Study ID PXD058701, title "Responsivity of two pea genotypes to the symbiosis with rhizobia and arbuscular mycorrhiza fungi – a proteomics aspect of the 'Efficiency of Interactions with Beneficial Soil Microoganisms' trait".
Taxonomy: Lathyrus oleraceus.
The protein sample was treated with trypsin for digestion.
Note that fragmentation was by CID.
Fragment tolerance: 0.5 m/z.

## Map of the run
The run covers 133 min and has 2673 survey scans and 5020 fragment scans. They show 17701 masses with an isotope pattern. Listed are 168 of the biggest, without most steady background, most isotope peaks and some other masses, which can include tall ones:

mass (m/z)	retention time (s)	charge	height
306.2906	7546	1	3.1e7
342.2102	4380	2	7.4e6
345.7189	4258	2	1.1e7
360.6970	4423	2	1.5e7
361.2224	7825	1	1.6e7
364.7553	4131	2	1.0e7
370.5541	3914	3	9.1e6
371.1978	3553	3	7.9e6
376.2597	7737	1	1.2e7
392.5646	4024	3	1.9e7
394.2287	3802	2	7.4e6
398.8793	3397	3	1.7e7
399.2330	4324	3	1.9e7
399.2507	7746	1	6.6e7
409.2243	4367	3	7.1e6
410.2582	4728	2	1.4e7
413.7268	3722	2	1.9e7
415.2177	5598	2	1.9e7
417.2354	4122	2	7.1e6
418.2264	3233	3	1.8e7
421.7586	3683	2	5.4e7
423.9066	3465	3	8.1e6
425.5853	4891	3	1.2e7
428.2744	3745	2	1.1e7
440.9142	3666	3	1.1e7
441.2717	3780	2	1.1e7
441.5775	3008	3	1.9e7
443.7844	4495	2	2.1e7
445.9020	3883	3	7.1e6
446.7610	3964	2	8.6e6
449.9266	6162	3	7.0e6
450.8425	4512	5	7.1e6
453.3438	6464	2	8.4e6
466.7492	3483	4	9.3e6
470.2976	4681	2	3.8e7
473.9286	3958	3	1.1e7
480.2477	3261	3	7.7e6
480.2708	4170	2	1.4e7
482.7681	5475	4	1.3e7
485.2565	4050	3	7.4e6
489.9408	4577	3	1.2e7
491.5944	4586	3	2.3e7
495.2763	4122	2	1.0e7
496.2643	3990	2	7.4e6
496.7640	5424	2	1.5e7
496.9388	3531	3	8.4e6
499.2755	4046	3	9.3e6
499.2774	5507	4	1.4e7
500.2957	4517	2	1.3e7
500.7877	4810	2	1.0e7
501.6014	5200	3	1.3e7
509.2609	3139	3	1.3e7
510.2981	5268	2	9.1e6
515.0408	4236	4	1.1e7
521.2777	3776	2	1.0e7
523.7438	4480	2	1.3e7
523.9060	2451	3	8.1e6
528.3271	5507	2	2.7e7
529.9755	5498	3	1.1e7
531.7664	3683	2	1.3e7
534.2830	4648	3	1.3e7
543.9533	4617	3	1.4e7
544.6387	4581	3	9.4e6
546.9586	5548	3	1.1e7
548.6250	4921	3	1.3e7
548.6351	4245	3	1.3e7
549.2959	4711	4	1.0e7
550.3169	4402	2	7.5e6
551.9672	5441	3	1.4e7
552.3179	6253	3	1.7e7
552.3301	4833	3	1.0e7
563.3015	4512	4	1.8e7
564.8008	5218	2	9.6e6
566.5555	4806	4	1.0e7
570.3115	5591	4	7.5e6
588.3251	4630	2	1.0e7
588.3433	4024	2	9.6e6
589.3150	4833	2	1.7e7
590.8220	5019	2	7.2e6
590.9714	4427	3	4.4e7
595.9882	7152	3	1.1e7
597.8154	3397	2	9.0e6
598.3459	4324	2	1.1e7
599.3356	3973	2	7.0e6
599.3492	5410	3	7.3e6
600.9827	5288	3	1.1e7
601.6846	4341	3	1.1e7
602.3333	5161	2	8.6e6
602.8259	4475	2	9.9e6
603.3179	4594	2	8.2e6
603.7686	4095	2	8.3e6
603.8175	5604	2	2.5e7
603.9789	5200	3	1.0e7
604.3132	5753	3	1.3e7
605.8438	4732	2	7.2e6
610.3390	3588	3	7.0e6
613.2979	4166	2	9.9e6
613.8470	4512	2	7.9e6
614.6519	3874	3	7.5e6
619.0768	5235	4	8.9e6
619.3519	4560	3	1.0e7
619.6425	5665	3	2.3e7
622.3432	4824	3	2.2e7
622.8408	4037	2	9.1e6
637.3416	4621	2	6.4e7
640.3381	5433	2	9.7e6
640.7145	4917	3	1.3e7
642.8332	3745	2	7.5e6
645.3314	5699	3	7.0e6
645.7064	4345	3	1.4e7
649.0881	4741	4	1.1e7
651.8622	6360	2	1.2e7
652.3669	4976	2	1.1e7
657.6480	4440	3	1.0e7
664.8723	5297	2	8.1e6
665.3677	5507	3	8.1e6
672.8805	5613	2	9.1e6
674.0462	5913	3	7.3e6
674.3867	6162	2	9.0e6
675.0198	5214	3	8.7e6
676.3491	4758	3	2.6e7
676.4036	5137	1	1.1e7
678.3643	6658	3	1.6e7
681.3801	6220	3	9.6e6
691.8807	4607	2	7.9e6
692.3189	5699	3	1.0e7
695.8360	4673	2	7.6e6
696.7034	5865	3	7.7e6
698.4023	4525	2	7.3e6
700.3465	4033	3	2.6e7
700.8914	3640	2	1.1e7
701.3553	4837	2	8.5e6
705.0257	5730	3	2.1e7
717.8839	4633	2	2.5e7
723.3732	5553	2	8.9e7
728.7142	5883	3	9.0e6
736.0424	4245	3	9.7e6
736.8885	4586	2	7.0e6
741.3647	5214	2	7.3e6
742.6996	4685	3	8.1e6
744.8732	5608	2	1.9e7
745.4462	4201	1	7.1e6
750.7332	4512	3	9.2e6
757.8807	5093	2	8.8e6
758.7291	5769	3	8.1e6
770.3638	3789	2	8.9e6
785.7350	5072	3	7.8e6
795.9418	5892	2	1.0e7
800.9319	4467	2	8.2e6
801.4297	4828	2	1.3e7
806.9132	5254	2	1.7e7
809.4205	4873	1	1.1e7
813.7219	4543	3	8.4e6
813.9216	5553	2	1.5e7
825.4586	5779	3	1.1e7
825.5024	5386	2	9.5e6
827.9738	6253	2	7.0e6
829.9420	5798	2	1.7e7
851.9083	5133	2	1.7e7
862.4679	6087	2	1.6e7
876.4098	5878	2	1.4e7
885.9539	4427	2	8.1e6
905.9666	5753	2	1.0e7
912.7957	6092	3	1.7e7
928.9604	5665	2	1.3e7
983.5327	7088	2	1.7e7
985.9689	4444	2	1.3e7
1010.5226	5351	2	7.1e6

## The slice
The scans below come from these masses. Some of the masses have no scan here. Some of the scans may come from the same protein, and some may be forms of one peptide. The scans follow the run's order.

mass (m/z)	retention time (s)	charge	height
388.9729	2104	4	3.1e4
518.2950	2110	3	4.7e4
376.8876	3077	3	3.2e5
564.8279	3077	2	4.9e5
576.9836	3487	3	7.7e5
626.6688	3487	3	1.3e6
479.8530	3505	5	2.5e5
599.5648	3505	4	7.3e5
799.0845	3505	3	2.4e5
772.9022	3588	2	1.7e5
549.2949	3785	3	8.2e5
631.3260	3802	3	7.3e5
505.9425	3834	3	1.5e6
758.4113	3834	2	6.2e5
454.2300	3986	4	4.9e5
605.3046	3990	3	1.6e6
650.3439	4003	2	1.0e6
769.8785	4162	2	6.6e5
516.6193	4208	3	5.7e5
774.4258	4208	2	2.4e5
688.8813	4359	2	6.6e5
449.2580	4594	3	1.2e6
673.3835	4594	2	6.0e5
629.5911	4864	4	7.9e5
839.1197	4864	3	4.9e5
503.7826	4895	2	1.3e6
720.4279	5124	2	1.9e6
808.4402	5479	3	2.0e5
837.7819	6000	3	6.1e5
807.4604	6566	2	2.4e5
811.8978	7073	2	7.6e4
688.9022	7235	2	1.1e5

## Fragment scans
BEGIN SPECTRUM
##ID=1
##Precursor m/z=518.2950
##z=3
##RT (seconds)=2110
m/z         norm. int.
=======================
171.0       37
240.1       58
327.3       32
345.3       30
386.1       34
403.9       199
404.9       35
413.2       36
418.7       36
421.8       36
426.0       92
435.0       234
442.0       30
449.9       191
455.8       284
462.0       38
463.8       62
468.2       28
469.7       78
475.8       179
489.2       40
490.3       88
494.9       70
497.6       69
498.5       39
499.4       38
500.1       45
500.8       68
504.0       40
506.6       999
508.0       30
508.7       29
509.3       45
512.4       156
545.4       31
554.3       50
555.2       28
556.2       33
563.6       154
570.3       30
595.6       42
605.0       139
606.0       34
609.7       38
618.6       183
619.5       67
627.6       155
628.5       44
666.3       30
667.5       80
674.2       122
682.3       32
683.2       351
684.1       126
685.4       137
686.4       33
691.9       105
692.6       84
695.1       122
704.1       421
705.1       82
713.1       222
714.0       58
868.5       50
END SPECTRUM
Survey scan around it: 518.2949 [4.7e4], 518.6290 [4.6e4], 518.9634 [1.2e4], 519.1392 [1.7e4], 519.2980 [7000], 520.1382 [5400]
Fragment assignments: 345.3: y3 | 570.3: y5 | 868.5: y9 | 435.0: y9^2 | 563.6: y11^2 | 691.9: y13^2 | 171.0: b2 | 556.2: b5 | 685.4: b6 | 605.0: b12^2 | 403.9: b12^3 | 704.1: b14^2 | 490.3: y10-H2O^2 | 618.6: y12-H2O^2 | 695.1: b14-H2O^2 | 627.6: y12^2 or y6 | 667.5: b6-H2O or y7-NH3 | 512.4: precursor-H2O^3 | 686.4: b6 13C
Possible sequences:
- AVEKKEPSGGPKPTK | high

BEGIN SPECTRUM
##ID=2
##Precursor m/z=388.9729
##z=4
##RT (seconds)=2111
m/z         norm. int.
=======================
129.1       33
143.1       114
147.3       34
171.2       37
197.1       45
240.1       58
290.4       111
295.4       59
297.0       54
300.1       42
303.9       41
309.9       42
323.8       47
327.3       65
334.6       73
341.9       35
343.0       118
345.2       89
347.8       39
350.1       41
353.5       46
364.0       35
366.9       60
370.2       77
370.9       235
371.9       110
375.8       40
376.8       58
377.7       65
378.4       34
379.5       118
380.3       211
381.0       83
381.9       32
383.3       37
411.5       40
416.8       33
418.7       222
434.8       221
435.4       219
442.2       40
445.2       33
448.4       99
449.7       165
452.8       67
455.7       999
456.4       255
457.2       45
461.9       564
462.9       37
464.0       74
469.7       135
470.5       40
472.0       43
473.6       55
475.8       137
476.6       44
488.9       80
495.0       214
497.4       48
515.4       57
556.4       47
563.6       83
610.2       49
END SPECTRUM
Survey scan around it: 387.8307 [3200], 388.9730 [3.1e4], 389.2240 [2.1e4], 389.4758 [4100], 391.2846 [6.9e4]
Same neutral mass as scan 1, in a different charge state and at about the same time. The peaks in common include scan 1's b2, b5, y3, y9^2 and y11^2.
Fragment assignments: 147.3: y1 | 345.2: y3 | 434.8: y9^2 | 290.4: y9^3 | 563.6: y11^2 | 418.7: y12^3 | 461.9: y13^3 | 495.0: y14^3 | 171.2: b2 | 300.1: b3 | 556.4: b5 | 435.4: b8^2 | 469.7: b14^3 | 143.1: a2 | 343.0: y7^2 or b6^2
Possible sequences:
- AVEKKEPSGGPKPTK | high

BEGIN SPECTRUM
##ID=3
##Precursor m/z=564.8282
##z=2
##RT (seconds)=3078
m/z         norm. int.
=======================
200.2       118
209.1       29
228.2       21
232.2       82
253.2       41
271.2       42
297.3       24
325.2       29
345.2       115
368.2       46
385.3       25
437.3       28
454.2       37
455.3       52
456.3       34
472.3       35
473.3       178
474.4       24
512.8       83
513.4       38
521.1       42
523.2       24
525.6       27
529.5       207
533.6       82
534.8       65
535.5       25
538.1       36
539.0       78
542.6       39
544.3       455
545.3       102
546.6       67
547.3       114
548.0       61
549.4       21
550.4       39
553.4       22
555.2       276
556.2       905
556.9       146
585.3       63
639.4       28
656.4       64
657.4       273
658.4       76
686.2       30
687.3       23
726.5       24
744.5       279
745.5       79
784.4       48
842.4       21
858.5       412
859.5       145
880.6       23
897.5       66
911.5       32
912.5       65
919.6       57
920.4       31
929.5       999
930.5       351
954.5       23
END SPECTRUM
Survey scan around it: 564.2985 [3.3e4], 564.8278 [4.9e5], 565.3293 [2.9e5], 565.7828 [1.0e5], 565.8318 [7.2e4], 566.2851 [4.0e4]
Fragment assignments: 232.2: y2 | 345.2: y3 | 473.3: y4 | 544.3: y5 | 657.4: y6 | 744.5: y7 | 858.5: y8 | 929.5: y9 | 529.5: y10^2 | 200.2: b2 | 271.2: b3 | 385.3: b4 | 472.3: b5 | 585.3: b6 | 656.4: b7 | 784.4: b8 | 897.5: b9 | 954.5: b10 | 726.5: y7-H2O | 911.5: y9-H2O | 912.5: y9-NH3 | 253.2: b3-H2O | 368.2: b4-NH3 | 454.2: b5-H2O | 880.6: b9-NH3 | 556.2: precursor-H2O^2 | 474.4: y4 13C | 545.3: y5 13C | 658.4: y6 13C | 745.5: y7 13C | 859.5: y8 13C | 930.5: y9 13C
Possible sequences:
- AKANSLAQLGR | high

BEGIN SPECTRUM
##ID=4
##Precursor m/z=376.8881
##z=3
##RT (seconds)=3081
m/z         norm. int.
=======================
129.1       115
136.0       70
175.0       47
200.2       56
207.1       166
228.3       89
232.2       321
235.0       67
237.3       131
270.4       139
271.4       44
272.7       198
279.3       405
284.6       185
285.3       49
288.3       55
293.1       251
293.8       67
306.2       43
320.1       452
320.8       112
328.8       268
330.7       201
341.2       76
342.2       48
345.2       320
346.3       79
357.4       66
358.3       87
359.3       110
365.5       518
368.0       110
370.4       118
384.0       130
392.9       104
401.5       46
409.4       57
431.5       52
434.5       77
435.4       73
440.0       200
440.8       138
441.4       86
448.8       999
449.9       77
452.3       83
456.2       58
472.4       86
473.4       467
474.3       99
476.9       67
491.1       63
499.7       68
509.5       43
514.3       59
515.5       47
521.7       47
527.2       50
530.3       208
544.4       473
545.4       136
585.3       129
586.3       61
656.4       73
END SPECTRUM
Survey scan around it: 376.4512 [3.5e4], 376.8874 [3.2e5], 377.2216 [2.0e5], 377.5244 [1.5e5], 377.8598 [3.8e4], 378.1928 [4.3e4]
The same neutral mass as scan 3, in a different charge state and at about the same time. Shared peaks include that scan's b2, b6, b7, y2, y3, y4 and y5.
Fragment assignments: 232.2: y2 | 345.2: y3 | 473.4: y4 | 544.4: y5 | 272.7: y5^2 | 200.2: b2 | 585.3: b6 | 293.1: b6^2 | 656.4: b7 | 328.8: b7^2 | 392.9: b8^2 | 474.3: y4 13C | 545.4: y5 13C | 586.3: b6 13C
Possible sequences:
- AKANSLAQLGR | high

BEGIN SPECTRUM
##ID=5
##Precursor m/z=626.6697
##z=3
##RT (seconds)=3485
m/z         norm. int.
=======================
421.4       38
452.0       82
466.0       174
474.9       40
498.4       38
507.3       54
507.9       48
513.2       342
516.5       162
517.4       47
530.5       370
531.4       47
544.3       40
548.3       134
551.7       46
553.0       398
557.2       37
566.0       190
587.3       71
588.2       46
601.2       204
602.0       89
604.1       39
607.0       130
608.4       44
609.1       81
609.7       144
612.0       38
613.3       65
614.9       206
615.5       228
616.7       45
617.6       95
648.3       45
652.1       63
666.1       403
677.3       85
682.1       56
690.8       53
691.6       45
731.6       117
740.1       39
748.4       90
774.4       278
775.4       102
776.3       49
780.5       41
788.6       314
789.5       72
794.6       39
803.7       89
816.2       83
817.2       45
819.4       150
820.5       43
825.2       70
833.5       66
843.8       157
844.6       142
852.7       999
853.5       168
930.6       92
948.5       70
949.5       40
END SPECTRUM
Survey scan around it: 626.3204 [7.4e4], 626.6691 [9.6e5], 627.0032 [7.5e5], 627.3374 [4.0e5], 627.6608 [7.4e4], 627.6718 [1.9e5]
Fragment assignments: none made
Possible sequences: not identified

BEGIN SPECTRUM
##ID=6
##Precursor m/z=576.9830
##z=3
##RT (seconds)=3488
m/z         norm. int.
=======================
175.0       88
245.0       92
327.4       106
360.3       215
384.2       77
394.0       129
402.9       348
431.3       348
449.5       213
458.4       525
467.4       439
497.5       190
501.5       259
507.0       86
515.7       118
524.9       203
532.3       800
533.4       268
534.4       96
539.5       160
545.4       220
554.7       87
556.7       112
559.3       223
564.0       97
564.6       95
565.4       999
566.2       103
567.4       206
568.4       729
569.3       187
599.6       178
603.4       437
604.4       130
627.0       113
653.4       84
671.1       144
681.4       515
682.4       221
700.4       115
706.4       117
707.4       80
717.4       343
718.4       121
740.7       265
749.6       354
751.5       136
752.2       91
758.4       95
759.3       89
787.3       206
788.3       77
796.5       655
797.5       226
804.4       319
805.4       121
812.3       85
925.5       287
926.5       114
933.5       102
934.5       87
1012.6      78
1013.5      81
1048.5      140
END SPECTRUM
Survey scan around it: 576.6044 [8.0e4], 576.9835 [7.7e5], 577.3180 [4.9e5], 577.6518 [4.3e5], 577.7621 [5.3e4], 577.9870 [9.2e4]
Fragment assignments: 175.0: y1 | 360.3: y3 | 431.3: y4 | 532.3: y5 | 603.4: y6 | 717.4: y7 | 804.4: y8 | 402.9: y8^2 | 933.5: y9 | 467.4: y9^2 | 1048.5: y10 | 524.9: y10^2 | 758.4: y15^2 | 384.2: b4 | 568.4: b6 | 681.4: b7 | 796.5: b8 | 925.5: b9 | 1012.6: b10 | 507.0: b10^2 | 564.0: b11^2 | 599.6: b12^2 | 700.4: y7-NH3 | 458.4: y9-H2O^2 | 749.6: y15-H2O^2 | 533.4: y5 13C | 569.3: b6 13C | 604.4: y6 13C | 682.4: b7 13C | 718.4: y7 13C | 797.5: b8 13C | 805.4: y8 13C | 926.5: b9 13C
Possible sequences:
- GRGILAIDESNATAGKR | high

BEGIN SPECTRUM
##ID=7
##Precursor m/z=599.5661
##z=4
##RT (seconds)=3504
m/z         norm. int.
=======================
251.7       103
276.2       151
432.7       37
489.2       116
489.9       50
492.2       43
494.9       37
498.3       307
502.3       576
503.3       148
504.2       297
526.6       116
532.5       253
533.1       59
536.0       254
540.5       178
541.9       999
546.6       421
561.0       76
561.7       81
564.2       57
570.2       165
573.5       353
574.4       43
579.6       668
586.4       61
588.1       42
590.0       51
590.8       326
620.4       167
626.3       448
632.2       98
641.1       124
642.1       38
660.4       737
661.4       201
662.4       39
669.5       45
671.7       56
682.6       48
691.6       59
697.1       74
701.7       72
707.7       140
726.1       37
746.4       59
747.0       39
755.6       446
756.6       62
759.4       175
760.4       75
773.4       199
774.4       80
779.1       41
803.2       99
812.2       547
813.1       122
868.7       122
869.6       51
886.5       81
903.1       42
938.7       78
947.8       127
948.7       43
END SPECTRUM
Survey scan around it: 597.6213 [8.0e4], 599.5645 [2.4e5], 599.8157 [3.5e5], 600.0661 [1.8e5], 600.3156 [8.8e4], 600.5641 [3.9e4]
Fragment assignments: 276.2: y2 | 502.3: y4 | 251.7: y4^2 | 573.5: y5 | 660.4: y6 | 773.4: y7 | 886.5: y8 | 546.6: y14^3 | 533.1: b5 | 759.4: b7 | 641.1: b11^2 | 755.6: b13^2 | 504.2: b13^3 | 812.2: b14^2 | 541.9: b14^3 | 868.7: b15^2 | 579.6: b15^3 | 947.8: b17^2 | 707.7: b19^3 | 803.2: b14-H2O^2 | 503.3: y4 13C | 574.4: y5 13C | 661.4: y6 13C | 760.4: b7 13C | 774.4: y7 13C
Possible sequences:
- YGSPKPEIRDHTQILSAPETR | high

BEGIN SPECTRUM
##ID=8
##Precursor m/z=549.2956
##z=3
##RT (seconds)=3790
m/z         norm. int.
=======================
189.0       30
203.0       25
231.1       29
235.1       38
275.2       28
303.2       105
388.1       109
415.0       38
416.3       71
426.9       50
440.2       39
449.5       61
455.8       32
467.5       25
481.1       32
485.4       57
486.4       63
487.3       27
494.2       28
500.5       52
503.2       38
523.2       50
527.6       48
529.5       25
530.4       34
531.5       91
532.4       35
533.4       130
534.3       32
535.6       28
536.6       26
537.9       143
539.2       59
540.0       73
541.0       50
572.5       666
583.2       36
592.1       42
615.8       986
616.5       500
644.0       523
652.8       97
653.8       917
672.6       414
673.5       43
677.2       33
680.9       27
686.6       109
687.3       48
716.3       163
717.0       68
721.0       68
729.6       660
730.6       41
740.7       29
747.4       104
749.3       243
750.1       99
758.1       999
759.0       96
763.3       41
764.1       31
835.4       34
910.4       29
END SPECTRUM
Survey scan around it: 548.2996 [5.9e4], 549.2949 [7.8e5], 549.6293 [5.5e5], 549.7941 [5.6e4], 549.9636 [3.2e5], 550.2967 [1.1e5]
Fragment assignments: 572.5: y11^2 | 729.6: y14^2 | 758.1: y15^2 | 189.0: b2 | 503.2: b5 | 275.2: a3 | 303.2: y2 or b3 | 388.1: y7^2 or a4 | 615.8: y12^2 or b13^2 | 672.6: y13^2 or b14^2 | 749.3: y15-H2O^2 or y15-NH3^2
Possible sequences:
- MGNLSPLTGSSGQIRK | high

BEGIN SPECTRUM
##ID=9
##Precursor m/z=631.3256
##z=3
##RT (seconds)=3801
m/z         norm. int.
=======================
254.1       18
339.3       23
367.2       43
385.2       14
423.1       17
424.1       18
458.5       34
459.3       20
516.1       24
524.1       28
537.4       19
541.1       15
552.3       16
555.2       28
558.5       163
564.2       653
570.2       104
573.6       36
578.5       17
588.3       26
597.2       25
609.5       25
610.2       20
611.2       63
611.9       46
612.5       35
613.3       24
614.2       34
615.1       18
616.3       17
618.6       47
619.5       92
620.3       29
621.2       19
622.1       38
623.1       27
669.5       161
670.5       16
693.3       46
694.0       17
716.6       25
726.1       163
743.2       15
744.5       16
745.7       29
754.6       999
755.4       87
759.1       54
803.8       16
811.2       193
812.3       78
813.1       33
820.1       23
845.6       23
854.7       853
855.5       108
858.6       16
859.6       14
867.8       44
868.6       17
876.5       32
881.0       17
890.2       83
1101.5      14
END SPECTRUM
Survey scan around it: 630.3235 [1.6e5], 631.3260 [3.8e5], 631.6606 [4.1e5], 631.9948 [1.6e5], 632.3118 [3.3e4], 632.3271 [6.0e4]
Fragment assignments: 693.3: y5 | 611.9: y10^2 | 726.1: y12^2 | 754.6: y13^2 | 811.2: y14^2 | 854.7: y15^2 | 570.2: y15^3 | 890.2: y16^2 | 564.2: y15-H2O^3 | 367.2: b4-H2O | 669.5: y11^2 or b13-H2O^2
Possible sequences:
- LASIGLDNTEANRQAYR | high

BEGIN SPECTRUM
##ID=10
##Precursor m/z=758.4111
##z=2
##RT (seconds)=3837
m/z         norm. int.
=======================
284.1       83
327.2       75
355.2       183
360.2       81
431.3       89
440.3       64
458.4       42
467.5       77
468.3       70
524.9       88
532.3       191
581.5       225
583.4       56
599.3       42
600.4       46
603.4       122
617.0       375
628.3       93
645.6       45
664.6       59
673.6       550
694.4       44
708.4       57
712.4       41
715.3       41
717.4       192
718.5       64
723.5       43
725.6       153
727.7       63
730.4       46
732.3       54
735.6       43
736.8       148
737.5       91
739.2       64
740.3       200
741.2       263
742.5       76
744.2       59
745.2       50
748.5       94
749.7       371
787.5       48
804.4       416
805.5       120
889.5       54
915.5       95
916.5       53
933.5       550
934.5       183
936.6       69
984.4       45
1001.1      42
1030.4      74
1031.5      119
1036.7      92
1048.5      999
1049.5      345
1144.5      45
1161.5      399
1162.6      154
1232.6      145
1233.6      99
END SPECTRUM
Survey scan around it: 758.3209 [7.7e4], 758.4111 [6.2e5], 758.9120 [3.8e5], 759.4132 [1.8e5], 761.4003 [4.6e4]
Against scan 6, this peptide measures about 213.12 Da lighter. Recurring here: that scan's y4, y5, y6, y7, y8, y9, y10 and y10^2. Shifted by that mass: that scan's b6 to 355.2 (b4 here), b7 to 468.3 (b5 here), b8 to 583.4 (b6 here), b9 to 712.4 (b7 here).
Fragment assignments: 360.2: y3 | 431.3: y4 | 532.3: y5 | 603.4: y6 | 717.4: y7 | 804.4: y8 | 933.5: y9 | 1048.5: y10 | 524.9: y10^2 | 1161.5: y11 | 581.5: y11^2 | 1232.6: y12 | 617.0: y12^2 | 673.6: y13^2 | 284.1: b3 | 355.2: b4 | 468.3: b5 | 583.4: b6 | 712.4: b7 | 984.4: b10 | 915.5: y9-H2O | 1030.4: y10-H2O | 1031.5: y10-NH3 | 1144.5: y11-NH3 | 694.4: b7-H2O | 327.2: a4 | 440.3: a5 | 749.7: precursor-H2O^2 | 718.5: y7 13C | 805.5: y8 13C | 934.5: y9 13C | 1049.5: y10 13C | 1162.6: y11 13C | 1233.6: y12 13C
Possible sequences:
- GILAIDESNATAGKR | high

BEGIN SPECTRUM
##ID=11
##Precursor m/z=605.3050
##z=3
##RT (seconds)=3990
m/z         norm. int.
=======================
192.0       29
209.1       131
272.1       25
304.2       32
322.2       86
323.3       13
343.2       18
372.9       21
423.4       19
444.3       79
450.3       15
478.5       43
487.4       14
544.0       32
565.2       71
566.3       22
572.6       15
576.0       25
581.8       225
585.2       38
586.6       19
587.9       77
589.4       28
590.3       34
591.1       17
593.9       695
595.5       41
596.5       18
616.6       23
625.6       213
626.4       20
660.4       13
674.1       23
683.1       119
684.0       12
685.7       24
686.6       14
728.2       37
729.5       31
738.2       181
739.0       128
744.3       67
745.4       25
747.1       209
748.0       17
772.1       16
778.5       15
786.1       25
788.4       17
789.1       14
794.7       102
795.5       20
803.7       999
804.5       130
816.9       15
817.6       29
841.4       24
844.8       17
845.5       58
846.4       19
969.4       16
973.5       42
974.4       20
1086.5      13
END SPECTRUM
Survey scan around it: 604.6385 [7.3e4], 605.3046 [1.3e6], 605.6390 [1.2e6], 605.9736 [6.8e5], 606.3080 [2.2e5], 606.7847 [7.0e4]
Fragment assignments: 272.1: y2 | 444.3: y4 | 744.3: y6 | 372.9: y6^2 | 845.5: y7 | 973.5: y8 | 544.0: y9^2 | 625.6: y10^2 | 683.1: y11^2 | 747.1: y12^2 | 803.7: y13^2 | 581.8: y14^3 | 209.1: b2 | 322.2: b3 | 565.2: b5 | 728.2: b6 | 841.4: b7 | 685.7: b11^2 | 590.3: y5-NH3 | 794.7: y13-H2O^2 | 738.2: y12-H2O^2 or y12-NH3^2 | 566.3: b5 13C | 745.4: y6 13C | 846.4: y7 13C | 974.4: y8 13C
Possible sequences:
- AHLQDYIQTHYTAPR | high

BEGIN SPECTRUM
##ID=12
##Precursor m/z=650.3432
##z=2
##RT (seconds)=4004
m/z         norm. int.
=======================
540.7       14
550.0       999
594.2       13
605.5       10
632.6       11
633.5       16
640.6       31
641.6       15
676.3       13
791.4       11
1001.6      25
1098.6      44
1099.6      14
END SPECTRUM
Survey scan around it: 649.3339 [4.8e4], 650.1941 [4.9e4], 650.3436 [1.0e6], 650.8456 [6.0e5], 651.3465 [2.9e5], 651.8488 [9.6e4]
Fragment assignments: 1001.6: y9 | 1098.6: y10 | 550.0: y10^2 | 1099.6: y10 13C
Possible sequences:
- SNPPISDEVLTK | fairly high

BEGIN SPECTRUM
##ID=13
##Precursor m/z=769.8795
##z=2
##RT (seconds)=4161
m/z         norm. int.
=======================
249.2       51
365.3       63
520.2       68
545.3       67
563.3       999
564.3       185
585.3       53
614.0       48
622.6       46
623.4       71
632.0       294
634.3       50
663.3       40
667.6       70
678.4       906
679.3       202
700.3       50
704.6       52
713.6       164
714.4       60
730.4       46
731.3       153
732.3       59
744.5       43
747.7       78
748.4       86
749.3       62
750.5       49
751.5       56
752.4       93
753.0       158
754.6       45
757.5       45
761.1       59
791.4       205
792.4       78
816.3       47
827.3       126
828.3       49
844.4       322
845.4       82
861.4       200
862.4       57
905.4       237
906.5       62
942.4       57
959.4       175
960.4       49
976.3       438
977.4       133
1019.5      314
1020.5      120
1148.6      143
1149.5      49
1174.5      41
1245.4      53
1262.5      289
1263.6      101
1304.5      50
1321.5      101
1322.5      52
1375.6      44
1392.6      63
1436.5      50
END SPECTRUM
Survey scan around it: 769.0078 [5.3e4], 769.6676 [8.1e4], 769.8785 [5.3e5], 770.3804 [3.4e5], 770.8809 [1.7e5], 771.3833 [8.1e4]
Fragment assignments: 365.3: y3 | 563.3: y5 | 678.4: y6 | 791.4: y7 | 905.4: y8 | 1019.5: y9 | 1148.6: y10 | 1262.5: y11 | 632.0: y11^2 | 713.6: y12^2 | 520.2: b4 | 634.3: b5 | 748.4: b6 | 861.4: b7 | 976.3: b8 | 1174.5: b10 | 1321.5: b11 | 1392.6: b12 | 545.3: y5-H2O | 730.4: b6-H2O | 731.3: b6-NH3 | 844.4: b7-NH3 | 959.4: b8-NH3 | 1304.5: b11-NH3 | 1375.6: b12-NH3 | 249.2: a2 | 564.3: y5 13C | 679.3: y6 13C | 732.3: b6-NH3 13C | 792.4: y7 13C | 845.4: b7-NH3 13C | 862.4: b7 13C | 906.5: y8 13C | 960.4: b8-NH3 13C | 977.4: b8 13C | 1020.5: y9 13C | 1149.5: y10 13C | 1263.6: y11 13C | 1322.5: b11 13C
Possible sequences:
- IYNENNIDPTFAK | high

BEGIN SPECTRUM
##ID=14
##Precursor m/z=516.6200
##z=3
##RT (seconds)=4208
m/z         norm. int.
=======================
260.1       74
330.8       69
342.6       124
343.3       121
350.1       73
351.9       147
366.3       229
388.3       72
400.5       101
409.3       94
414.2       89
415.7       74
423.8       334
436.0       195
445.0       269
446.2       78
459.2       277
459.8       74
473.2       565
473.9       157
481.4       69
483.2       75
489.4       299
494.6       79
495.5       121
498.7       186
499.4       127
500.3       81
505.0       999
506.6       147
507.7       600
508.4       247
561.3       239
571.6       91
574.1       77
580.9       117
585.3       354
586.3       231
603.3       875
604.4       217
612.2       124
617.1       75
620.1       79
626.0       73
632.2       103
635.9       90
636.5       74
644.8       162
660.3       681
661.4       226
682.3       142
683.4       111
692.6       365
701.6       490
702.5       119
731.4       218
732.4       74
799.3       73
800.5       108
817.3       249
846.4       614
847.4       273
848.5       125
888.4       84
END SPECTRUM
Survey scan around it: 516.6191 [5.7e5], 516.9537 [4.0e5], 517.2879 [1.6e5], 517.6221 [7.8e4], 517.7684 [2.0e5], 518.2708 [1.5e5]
Fragment assignments: 260.1: y2 | 388.3: y3 | 489.4: y4 | 603.3: y5 | 351.9: y6^2 | 409.3: y7^2 | 888.4: y8 | 445.0: y8^2 | 682.3: y12^2 | 414.2: b4 | 561.3: b5 | 660.3: b6 | 330.8: b6^2 | 731.4: b7 | 366.3: b7^2 | 846.4: b8 | 423.8: b8^2 | 473.2: b9^2 | 580.9: b11^2 | 644.8: b12^2 | 701.6: b13^2 | 635.9: b12-H2O^2 | 604.4: y5 13C | 661.4: b6 13C | 732.4: b7 13C | 847.4: b8 13C
Possible sequences:
- KGEVFVADVNTQLK | high

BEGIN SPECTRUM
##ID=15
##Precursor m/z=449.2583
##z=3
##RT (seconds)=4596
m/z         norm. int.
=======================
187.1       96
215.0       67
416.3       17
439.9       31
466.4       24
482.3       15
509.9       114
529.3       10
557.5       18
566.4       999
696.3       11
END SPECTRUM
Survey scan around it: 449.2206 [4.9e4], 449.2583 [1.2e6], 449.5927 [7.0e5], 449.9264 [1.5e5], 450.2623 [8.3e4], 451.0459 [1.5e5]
Fragment assignments: 529.3: y4 | 466.4: y7^2 | 509.9: y8^2 | 566.4: y9^2 | 215.0: b2 | 187.1: a2
Possible sequences:
- TILSFRVPEQR | fairly high

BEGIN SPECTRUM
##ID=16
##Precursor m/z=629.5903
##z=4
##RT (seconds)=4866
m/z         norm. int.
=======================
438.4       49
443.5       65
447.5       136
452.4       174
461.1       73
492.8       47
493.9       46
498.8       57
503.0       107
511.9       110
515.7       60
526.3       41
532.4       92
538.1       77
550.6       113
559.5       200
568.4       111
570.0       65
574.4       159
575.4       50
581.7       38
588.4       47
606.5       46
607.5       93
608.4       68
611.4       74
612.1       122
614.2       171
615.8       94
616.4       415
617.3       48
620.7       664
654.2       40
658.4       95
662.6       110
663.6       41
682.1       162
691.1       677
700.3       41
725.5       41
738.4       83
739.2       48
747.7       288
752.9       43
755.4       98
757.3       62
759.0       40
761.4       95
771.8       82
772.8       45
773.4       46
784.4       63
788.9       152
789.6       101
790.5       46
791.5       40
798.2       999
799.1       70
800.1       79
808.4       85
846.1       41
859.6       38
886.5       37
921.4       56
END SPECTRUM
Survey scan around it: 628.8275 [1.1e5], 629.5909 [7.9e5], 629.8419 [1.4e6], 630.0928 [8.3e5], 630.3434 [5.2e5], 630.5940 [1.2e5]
Fragment assignments: 658.4: y6 | 773.4: y7 | 886.5: y8 | 612.1: y11^2 | 662.6: y12^2 | 691.1: y13^2 | 747.7: y14^2 | 798.2: y15^2 | 761.4: y21^3 | 808.4: b7 | 921.4: b8 | 511.9: b9^2 | 568.4: b10^2
Possible sequences:
- FSTKENTLTLGTQHALDPLTTVK | high

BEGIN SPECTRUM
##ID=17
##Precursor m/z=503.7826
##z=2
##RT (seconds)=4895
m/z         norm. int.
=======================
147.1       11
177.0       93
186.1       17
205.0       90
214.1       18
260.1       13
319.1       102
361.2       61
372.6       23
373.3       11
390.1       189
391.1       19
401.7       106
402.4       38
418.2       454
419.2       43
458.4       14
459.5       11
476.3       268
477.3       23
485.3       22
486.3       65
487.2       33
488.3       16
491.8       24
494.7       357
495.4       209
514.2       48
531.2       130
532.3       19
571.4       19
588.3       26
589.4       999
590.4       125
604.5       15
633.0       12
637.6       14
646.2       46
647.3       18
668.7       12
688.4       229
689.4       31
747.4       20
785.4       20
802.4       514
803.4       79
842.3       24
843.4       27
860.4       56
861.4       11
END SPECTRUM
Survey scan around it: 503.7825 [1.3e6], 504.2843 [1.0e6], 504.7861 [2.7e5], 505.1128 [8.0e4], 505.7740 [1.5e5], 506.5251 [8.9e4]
Fragment assignments: 147.1: y1 | 260.1: y2 | 361.2: y3 | 476.3: y4 | 589.4: y5 | 688.4: y6 | 802.4: y7 | 401.7: y7^2 | 205.0: b2 | 319.1: b3 | 418.2: b4 | 531.2: b5 | 646.2: b6 | 747.4: b7 | 860.4: b8 | 514.2: b5-NH3 | 842.3: b8-H2O | 843.4: b8-NH3 | 177.0: a2 | 390.1: a4 | 494.7: precursor-H2O^2 | 419.2: b4 13C | 477.3: y4 13C | 532.3: b5 13C | 590.4: y5 13C | 647.3: b6 13C | 689.4: y6 13C | 803.4: y7 13C | 861.4: b8 13C
Possible sequences:
- GFNVIDTIK | high

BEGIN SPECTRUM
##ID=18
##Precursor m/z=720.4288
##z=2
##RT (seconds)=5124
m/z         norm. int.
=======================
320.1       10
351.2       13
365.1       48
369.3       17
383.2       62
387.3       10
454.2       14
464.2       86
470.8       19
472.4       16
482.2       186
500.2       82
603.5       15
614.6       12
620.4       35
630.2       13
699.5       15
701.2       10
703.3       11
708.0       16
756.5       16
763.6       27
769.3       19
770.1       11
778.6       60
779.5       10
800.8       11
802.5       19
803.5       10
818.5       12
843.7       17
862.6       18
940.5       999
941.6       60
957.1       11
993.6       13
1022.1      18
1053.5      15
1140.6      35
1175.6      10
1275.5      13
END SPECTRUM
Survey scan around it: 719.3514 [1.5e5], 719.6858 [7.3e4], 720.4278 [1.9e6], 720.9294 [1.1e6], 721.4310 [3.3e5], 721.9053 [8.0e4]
Fragment assignments: 940.5: y10 | 1140.6: y12 | 620.4: y13^2 | 500.2: b5 | 482.2: b5-H2O | 941.6: y10 13C
Possible sequences:
- TVVSIPSGPSALAIK | high

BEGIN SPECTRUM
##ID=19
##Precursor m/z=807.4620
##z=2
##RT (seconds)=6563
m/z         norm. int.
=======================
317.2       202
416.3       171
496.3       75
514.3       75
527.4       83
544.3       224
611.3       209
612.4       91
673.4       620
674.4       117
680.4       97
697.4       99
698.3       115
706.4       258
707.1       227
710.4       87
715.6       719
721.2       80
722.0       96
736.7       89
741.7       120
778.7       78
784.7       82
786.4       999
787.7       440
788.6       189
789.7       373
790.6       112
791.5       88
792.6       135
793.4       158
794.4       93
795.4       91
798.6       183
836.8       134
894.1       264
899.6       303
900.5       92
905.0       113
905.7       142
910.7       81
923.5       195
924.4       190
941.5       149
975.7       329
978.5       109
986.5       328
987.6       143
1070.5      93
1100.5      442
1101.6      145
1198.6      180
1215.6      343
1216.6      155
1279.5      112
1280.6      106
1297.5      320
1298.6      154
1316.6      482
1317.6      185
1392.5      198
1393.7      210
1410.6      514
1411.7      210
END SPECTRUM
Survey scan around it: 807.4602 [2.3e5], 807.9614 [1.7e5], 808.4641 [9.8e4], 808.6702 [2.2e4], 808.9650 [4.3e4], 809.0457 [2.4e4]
Fragment assignments: 317.2: y3 | 416.3: y4 | 544.3: y5 | 673.4: y6 | 786.4: y7 | 899.6: y8 | 986.5: y9 | 1100.5: y10 | 1215.6: y11 | 1316.6: y12 | 715.6: y13^2 | 514.3: b5 | 941.5: b9 | 1070.5: b10 | 1198.6: b11 | 1297.5: b12 | 1410.6: b13 | 527.4: y5-NH3 | 496.3: b5-H2O | 611.3: b6-NH3 | 697.4: b7-H2O | 698.3: b7-NH3 | 923.5: b9-H2O | 1279.5: b12-H2O | 1393.7: b13-NH3 | 798.6: precursor-H2O^2 | 612.4: b6-NH3 13C | 674.4: y6 13C | 900.5: y8 13C | 987.6: y9 13C | 1101.6: y10 13C | 1216.6: y11 13C | 1298.6: b12 13C | 1317.6: y12 13C | 1411.7: b13 13C
Possible sequences:
- IALTDNSIIEQVLGK | high

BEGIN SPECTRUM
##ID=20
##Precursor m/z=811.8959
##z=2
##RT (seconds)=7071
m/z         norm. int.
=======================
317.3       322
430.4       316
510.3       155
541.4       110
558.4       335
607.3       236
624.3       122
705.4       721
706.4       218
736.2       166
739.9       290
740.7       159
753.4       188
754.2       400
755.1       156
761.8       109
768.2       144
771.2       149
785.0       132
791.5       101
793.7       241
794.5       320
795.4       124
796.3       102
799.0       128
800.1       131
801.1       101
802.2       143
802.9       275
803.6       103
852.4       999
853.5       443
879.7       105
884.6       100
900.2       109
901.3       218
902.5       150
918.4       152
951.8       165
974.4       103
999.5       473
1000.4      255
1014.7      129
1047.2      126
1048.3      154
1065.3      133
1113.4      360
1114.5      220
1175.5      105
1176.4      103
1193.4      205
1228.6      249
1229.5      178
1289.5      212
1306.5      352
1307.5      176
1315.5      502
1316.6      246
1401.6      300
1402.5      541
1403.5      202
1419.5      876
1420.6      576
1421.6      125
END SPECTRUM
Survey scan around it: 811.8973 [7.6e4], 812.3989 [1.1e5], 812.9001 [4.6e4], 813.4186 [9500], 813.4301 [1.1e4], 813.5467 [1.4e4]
Fragment assignments: 317.3: y3 | 430.4: y4 | 558.4: y5 | 705.4: y6 | 852.4: y7 | 999.5: y8 | 1113.4: y9 | 1228.6: y10 | 1315.5: y11 | 739.9: y12^2 | 768.2: y13^2 | 510.3: b5 | 624.3: b6 | 771.2: b7 | 918.4: b8 | 1065.3: b9 | 1193.4: b10 | 1306.5: b11 | 1419.5: b12 | 607.3: b6-NH3 | 900.2: b8-H2O | 901.3: b8-NH3 | 1047.2: b9-H2O | 1048.3: b9-NH3 | 1175.5: b10-H2O | 1289.5: b11-NH3 | 1401.6: b12-H2O | 1402.5: b12-NH3 | 802.9: precursor-H2O^2 | 706.4: y6 13C | 853.5: y7 13C | 1000.4: y8 13C | 1114.5: y9 13C | 1229.5: y10 13C | 1307.5: b11 13C | 1316.6: y11 13C | 1403.5: b12-NH3 13C | 1420.6: b12 13C
Possible sequences:
- SGYSDNFFFQLLGK | high

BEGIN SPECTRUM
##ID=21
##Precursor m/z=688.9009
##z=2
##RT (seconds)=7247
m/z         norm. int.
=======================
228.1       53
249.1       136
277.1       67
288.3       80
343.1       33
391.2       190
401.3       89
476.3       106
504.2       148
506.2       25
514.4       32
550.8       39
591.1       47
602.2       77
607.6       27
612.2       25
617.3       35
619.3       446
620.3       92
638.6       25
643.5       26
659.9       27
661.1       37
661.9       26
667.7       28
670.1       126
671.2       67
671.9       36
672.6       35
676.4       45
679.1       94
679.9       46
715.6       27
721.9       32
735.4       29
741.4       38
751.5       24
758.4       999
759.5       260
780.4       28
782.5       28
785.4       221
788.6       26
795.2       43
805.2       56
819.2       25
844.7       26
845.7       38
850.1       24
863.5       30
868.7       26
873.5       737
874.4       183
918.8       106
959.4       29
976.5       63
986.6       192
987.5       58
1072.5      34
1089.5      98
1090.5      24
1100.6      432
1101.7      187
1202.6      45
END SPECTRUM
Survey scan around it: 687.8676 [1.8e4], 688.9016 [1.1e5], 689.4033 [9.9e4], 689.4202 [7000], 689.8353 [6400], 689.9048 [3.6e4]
Fragment assignments: 288.3: y2 | 401.3: y3 | 514.4: y4 | 758.4: y6 | 873.5: y7 | 986.6: y8 | 1100.6: y9 | 550.8: y9^2 | 277.1: b2 | 391.2: b3 | 504.2: b4 | 619.3: b5 | 863.5: b7 | 976.5: b8 | 1089.5: b9 | 1202.6: b10 | 741.4: y6-NH3 | 602.2: b5-NH3 | 959.4: b8-NH3 | 1072.5: b9-NH3 | 249.1: a2 | 476.3: a4 | 620.3: b5 13C | 759.5: y6 13C | 874.4: y7 13C | 987.5: y8 13C | 1090.5: b9 13C | 1101.7: y9 13C
Possible sequences:
- YLNLDPFLILR | high

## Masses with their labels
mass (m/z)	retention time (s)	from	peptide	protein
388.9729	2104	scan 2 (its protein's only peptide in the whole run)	AVEKKEPSGGPKPTK	Elongation factor 1-alpha (A0A9D4WEL5) (rests on one peptide)
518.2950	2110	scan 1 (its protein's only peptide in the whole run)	AVEKKEPSGGPKPTK	Elongation factor 1-alpha (A0A9D4WEL5) (rests on one peptide)
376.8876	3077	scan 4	AKANSLAQLGR	Fructose-bisphosphate aldolase (A0A9D4WGV9)
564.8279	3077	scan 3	AKANSLAQLGR	Fructose-bisphosphate aldolase (A0A9D4WGV9)
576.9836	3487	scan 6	GRGILAIDESNATAGKR	Fructose-bisphosphate aldolase (A0A9D4WGV9)
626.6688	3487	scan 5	unlabelled	-
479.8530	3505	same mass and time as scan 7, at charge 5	YGSPKPEIRDHTQILSAPETR	mitochondrial processing peptidase (A0A9D4Y4M4)
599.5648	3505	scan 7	YGSPKPEIRDHTQILSAPETR	mitochondrial processing peptidase (A0A9D4Y4M4)
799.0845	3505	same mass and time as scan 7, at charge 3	YGSPKPEIRDHTQILSAPETR	mitochondrial processing peptidase (A0A9D4Y4M4)
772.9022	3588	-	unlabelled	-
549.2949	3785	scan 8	MGNLSPLTGSSGQIRK	Peroxidase (A0A9D5B4K6)
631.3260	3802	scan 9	LASIGLDNTEANRQAYR	Fructose-bisphosphate aldolase (A0A9D4WGV9)
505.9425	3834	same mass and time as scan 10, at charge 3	GILAIDESNATAGKR	Fructose-bisphosphate aldolase (A0A9D4WGV9)
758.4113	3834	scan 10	GILAIDESNATAGKR	Fructose-bisphosphate aldolase (A0A9D4WGV9)
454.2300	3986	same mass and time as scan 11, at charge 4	AHLQDYIQTHYTAPR	mitochondrial processing peptidase (A0A9D4Y4M4)
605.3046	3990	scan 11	AHLQDYIQTHYTAPR	mitochondrial processing peptidase (A0A9D4Y4M4)
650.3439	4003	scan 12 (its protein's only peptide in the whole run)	SNPPISDEVLTK	Germin-like protein (A0A9D4XZ80) (rests on one peptide)
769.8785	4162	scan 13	IYNENNIDPTFAK	Peroxidase (A0A9D5B4K6)
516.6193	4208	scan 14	KGEVFVADVNTQLK	Mitochondrial porin (A0A9D5BGC6)
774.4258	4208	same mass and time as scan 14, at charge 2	KGEVFVADVNTQLK	Mitochondrial porin (A0A9D5BGC6)
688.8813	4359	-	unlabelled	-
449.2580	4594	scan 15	TILSFRVPEQR	Mitochondrial porin (A0A9D5BGC6)
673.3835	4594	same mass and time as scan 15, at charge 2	TILSFRVPEQR	Mitochondrial porin (A0A9D5BGC6)
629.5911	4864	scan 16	FSTKENTLTLGTQHALDPLTTVK	Mitochondrial porin (A0A9D5BGC6)
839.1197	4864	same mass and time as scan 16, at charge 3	FSTKENTLTLGTQHALDPLTTVK	Mitochondrial porin (A0A9D5BGC6)
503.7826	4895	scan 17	GFNVIDTIK	Peroxidase (A0A9D5B4K6)
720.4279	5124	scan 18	TVVSIPSGPSALAIK	Fructose-bisphosphate aldolase (A0A9D4WGV9)
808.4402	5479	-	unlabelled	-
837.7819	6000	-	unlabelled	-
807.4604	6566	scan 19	IALTDNSIIEQVLGK	60S ribosomal protein L7-4 (A0A9D5GYW1)
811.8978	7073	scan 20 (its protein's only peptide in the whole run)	SGYSDNFFFQLLGK	Plant basic secretory protein (BSP) family protein (A0A9D5A7X9) (rests on one peptide)
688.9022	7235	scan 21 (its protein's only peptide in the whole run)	YLNLDPFLILR	D-cysteine desulfhydrase (A0A9D4ZT27) (rests on one peptide)

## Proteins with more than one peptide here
- Scans 3, 4, 6, 9, 10 and 18: 5 peptides of Fructose-bisphosphate aldolase (KIW84_065976, A0A9D4WGV9). These scans cover residues 58-91, 180-194 and 359-369 of its 390 residues.
- Scans 7 and 11: 2 peptides of mitochondrial processing peptidase (KIW84_034697, A0A9D4Y4M4). These scans cover residues 79-99 and 265-279 of its 532 residues.
- Scans 8, 13 and 17: 3 peptides of Peroxidase (KIW84_034001, A0A9D5B4K6). These scans cover residues 98-106, 205-217 and 295-310 of its 316 residues.
- Scans 14, 15 and 16: 3 peptides of Mitochondrial porin (KIW84_011940, A0A9D5BGC6). These scans cover residues 48-61, 92-102 and 206-228 of its 276 residues.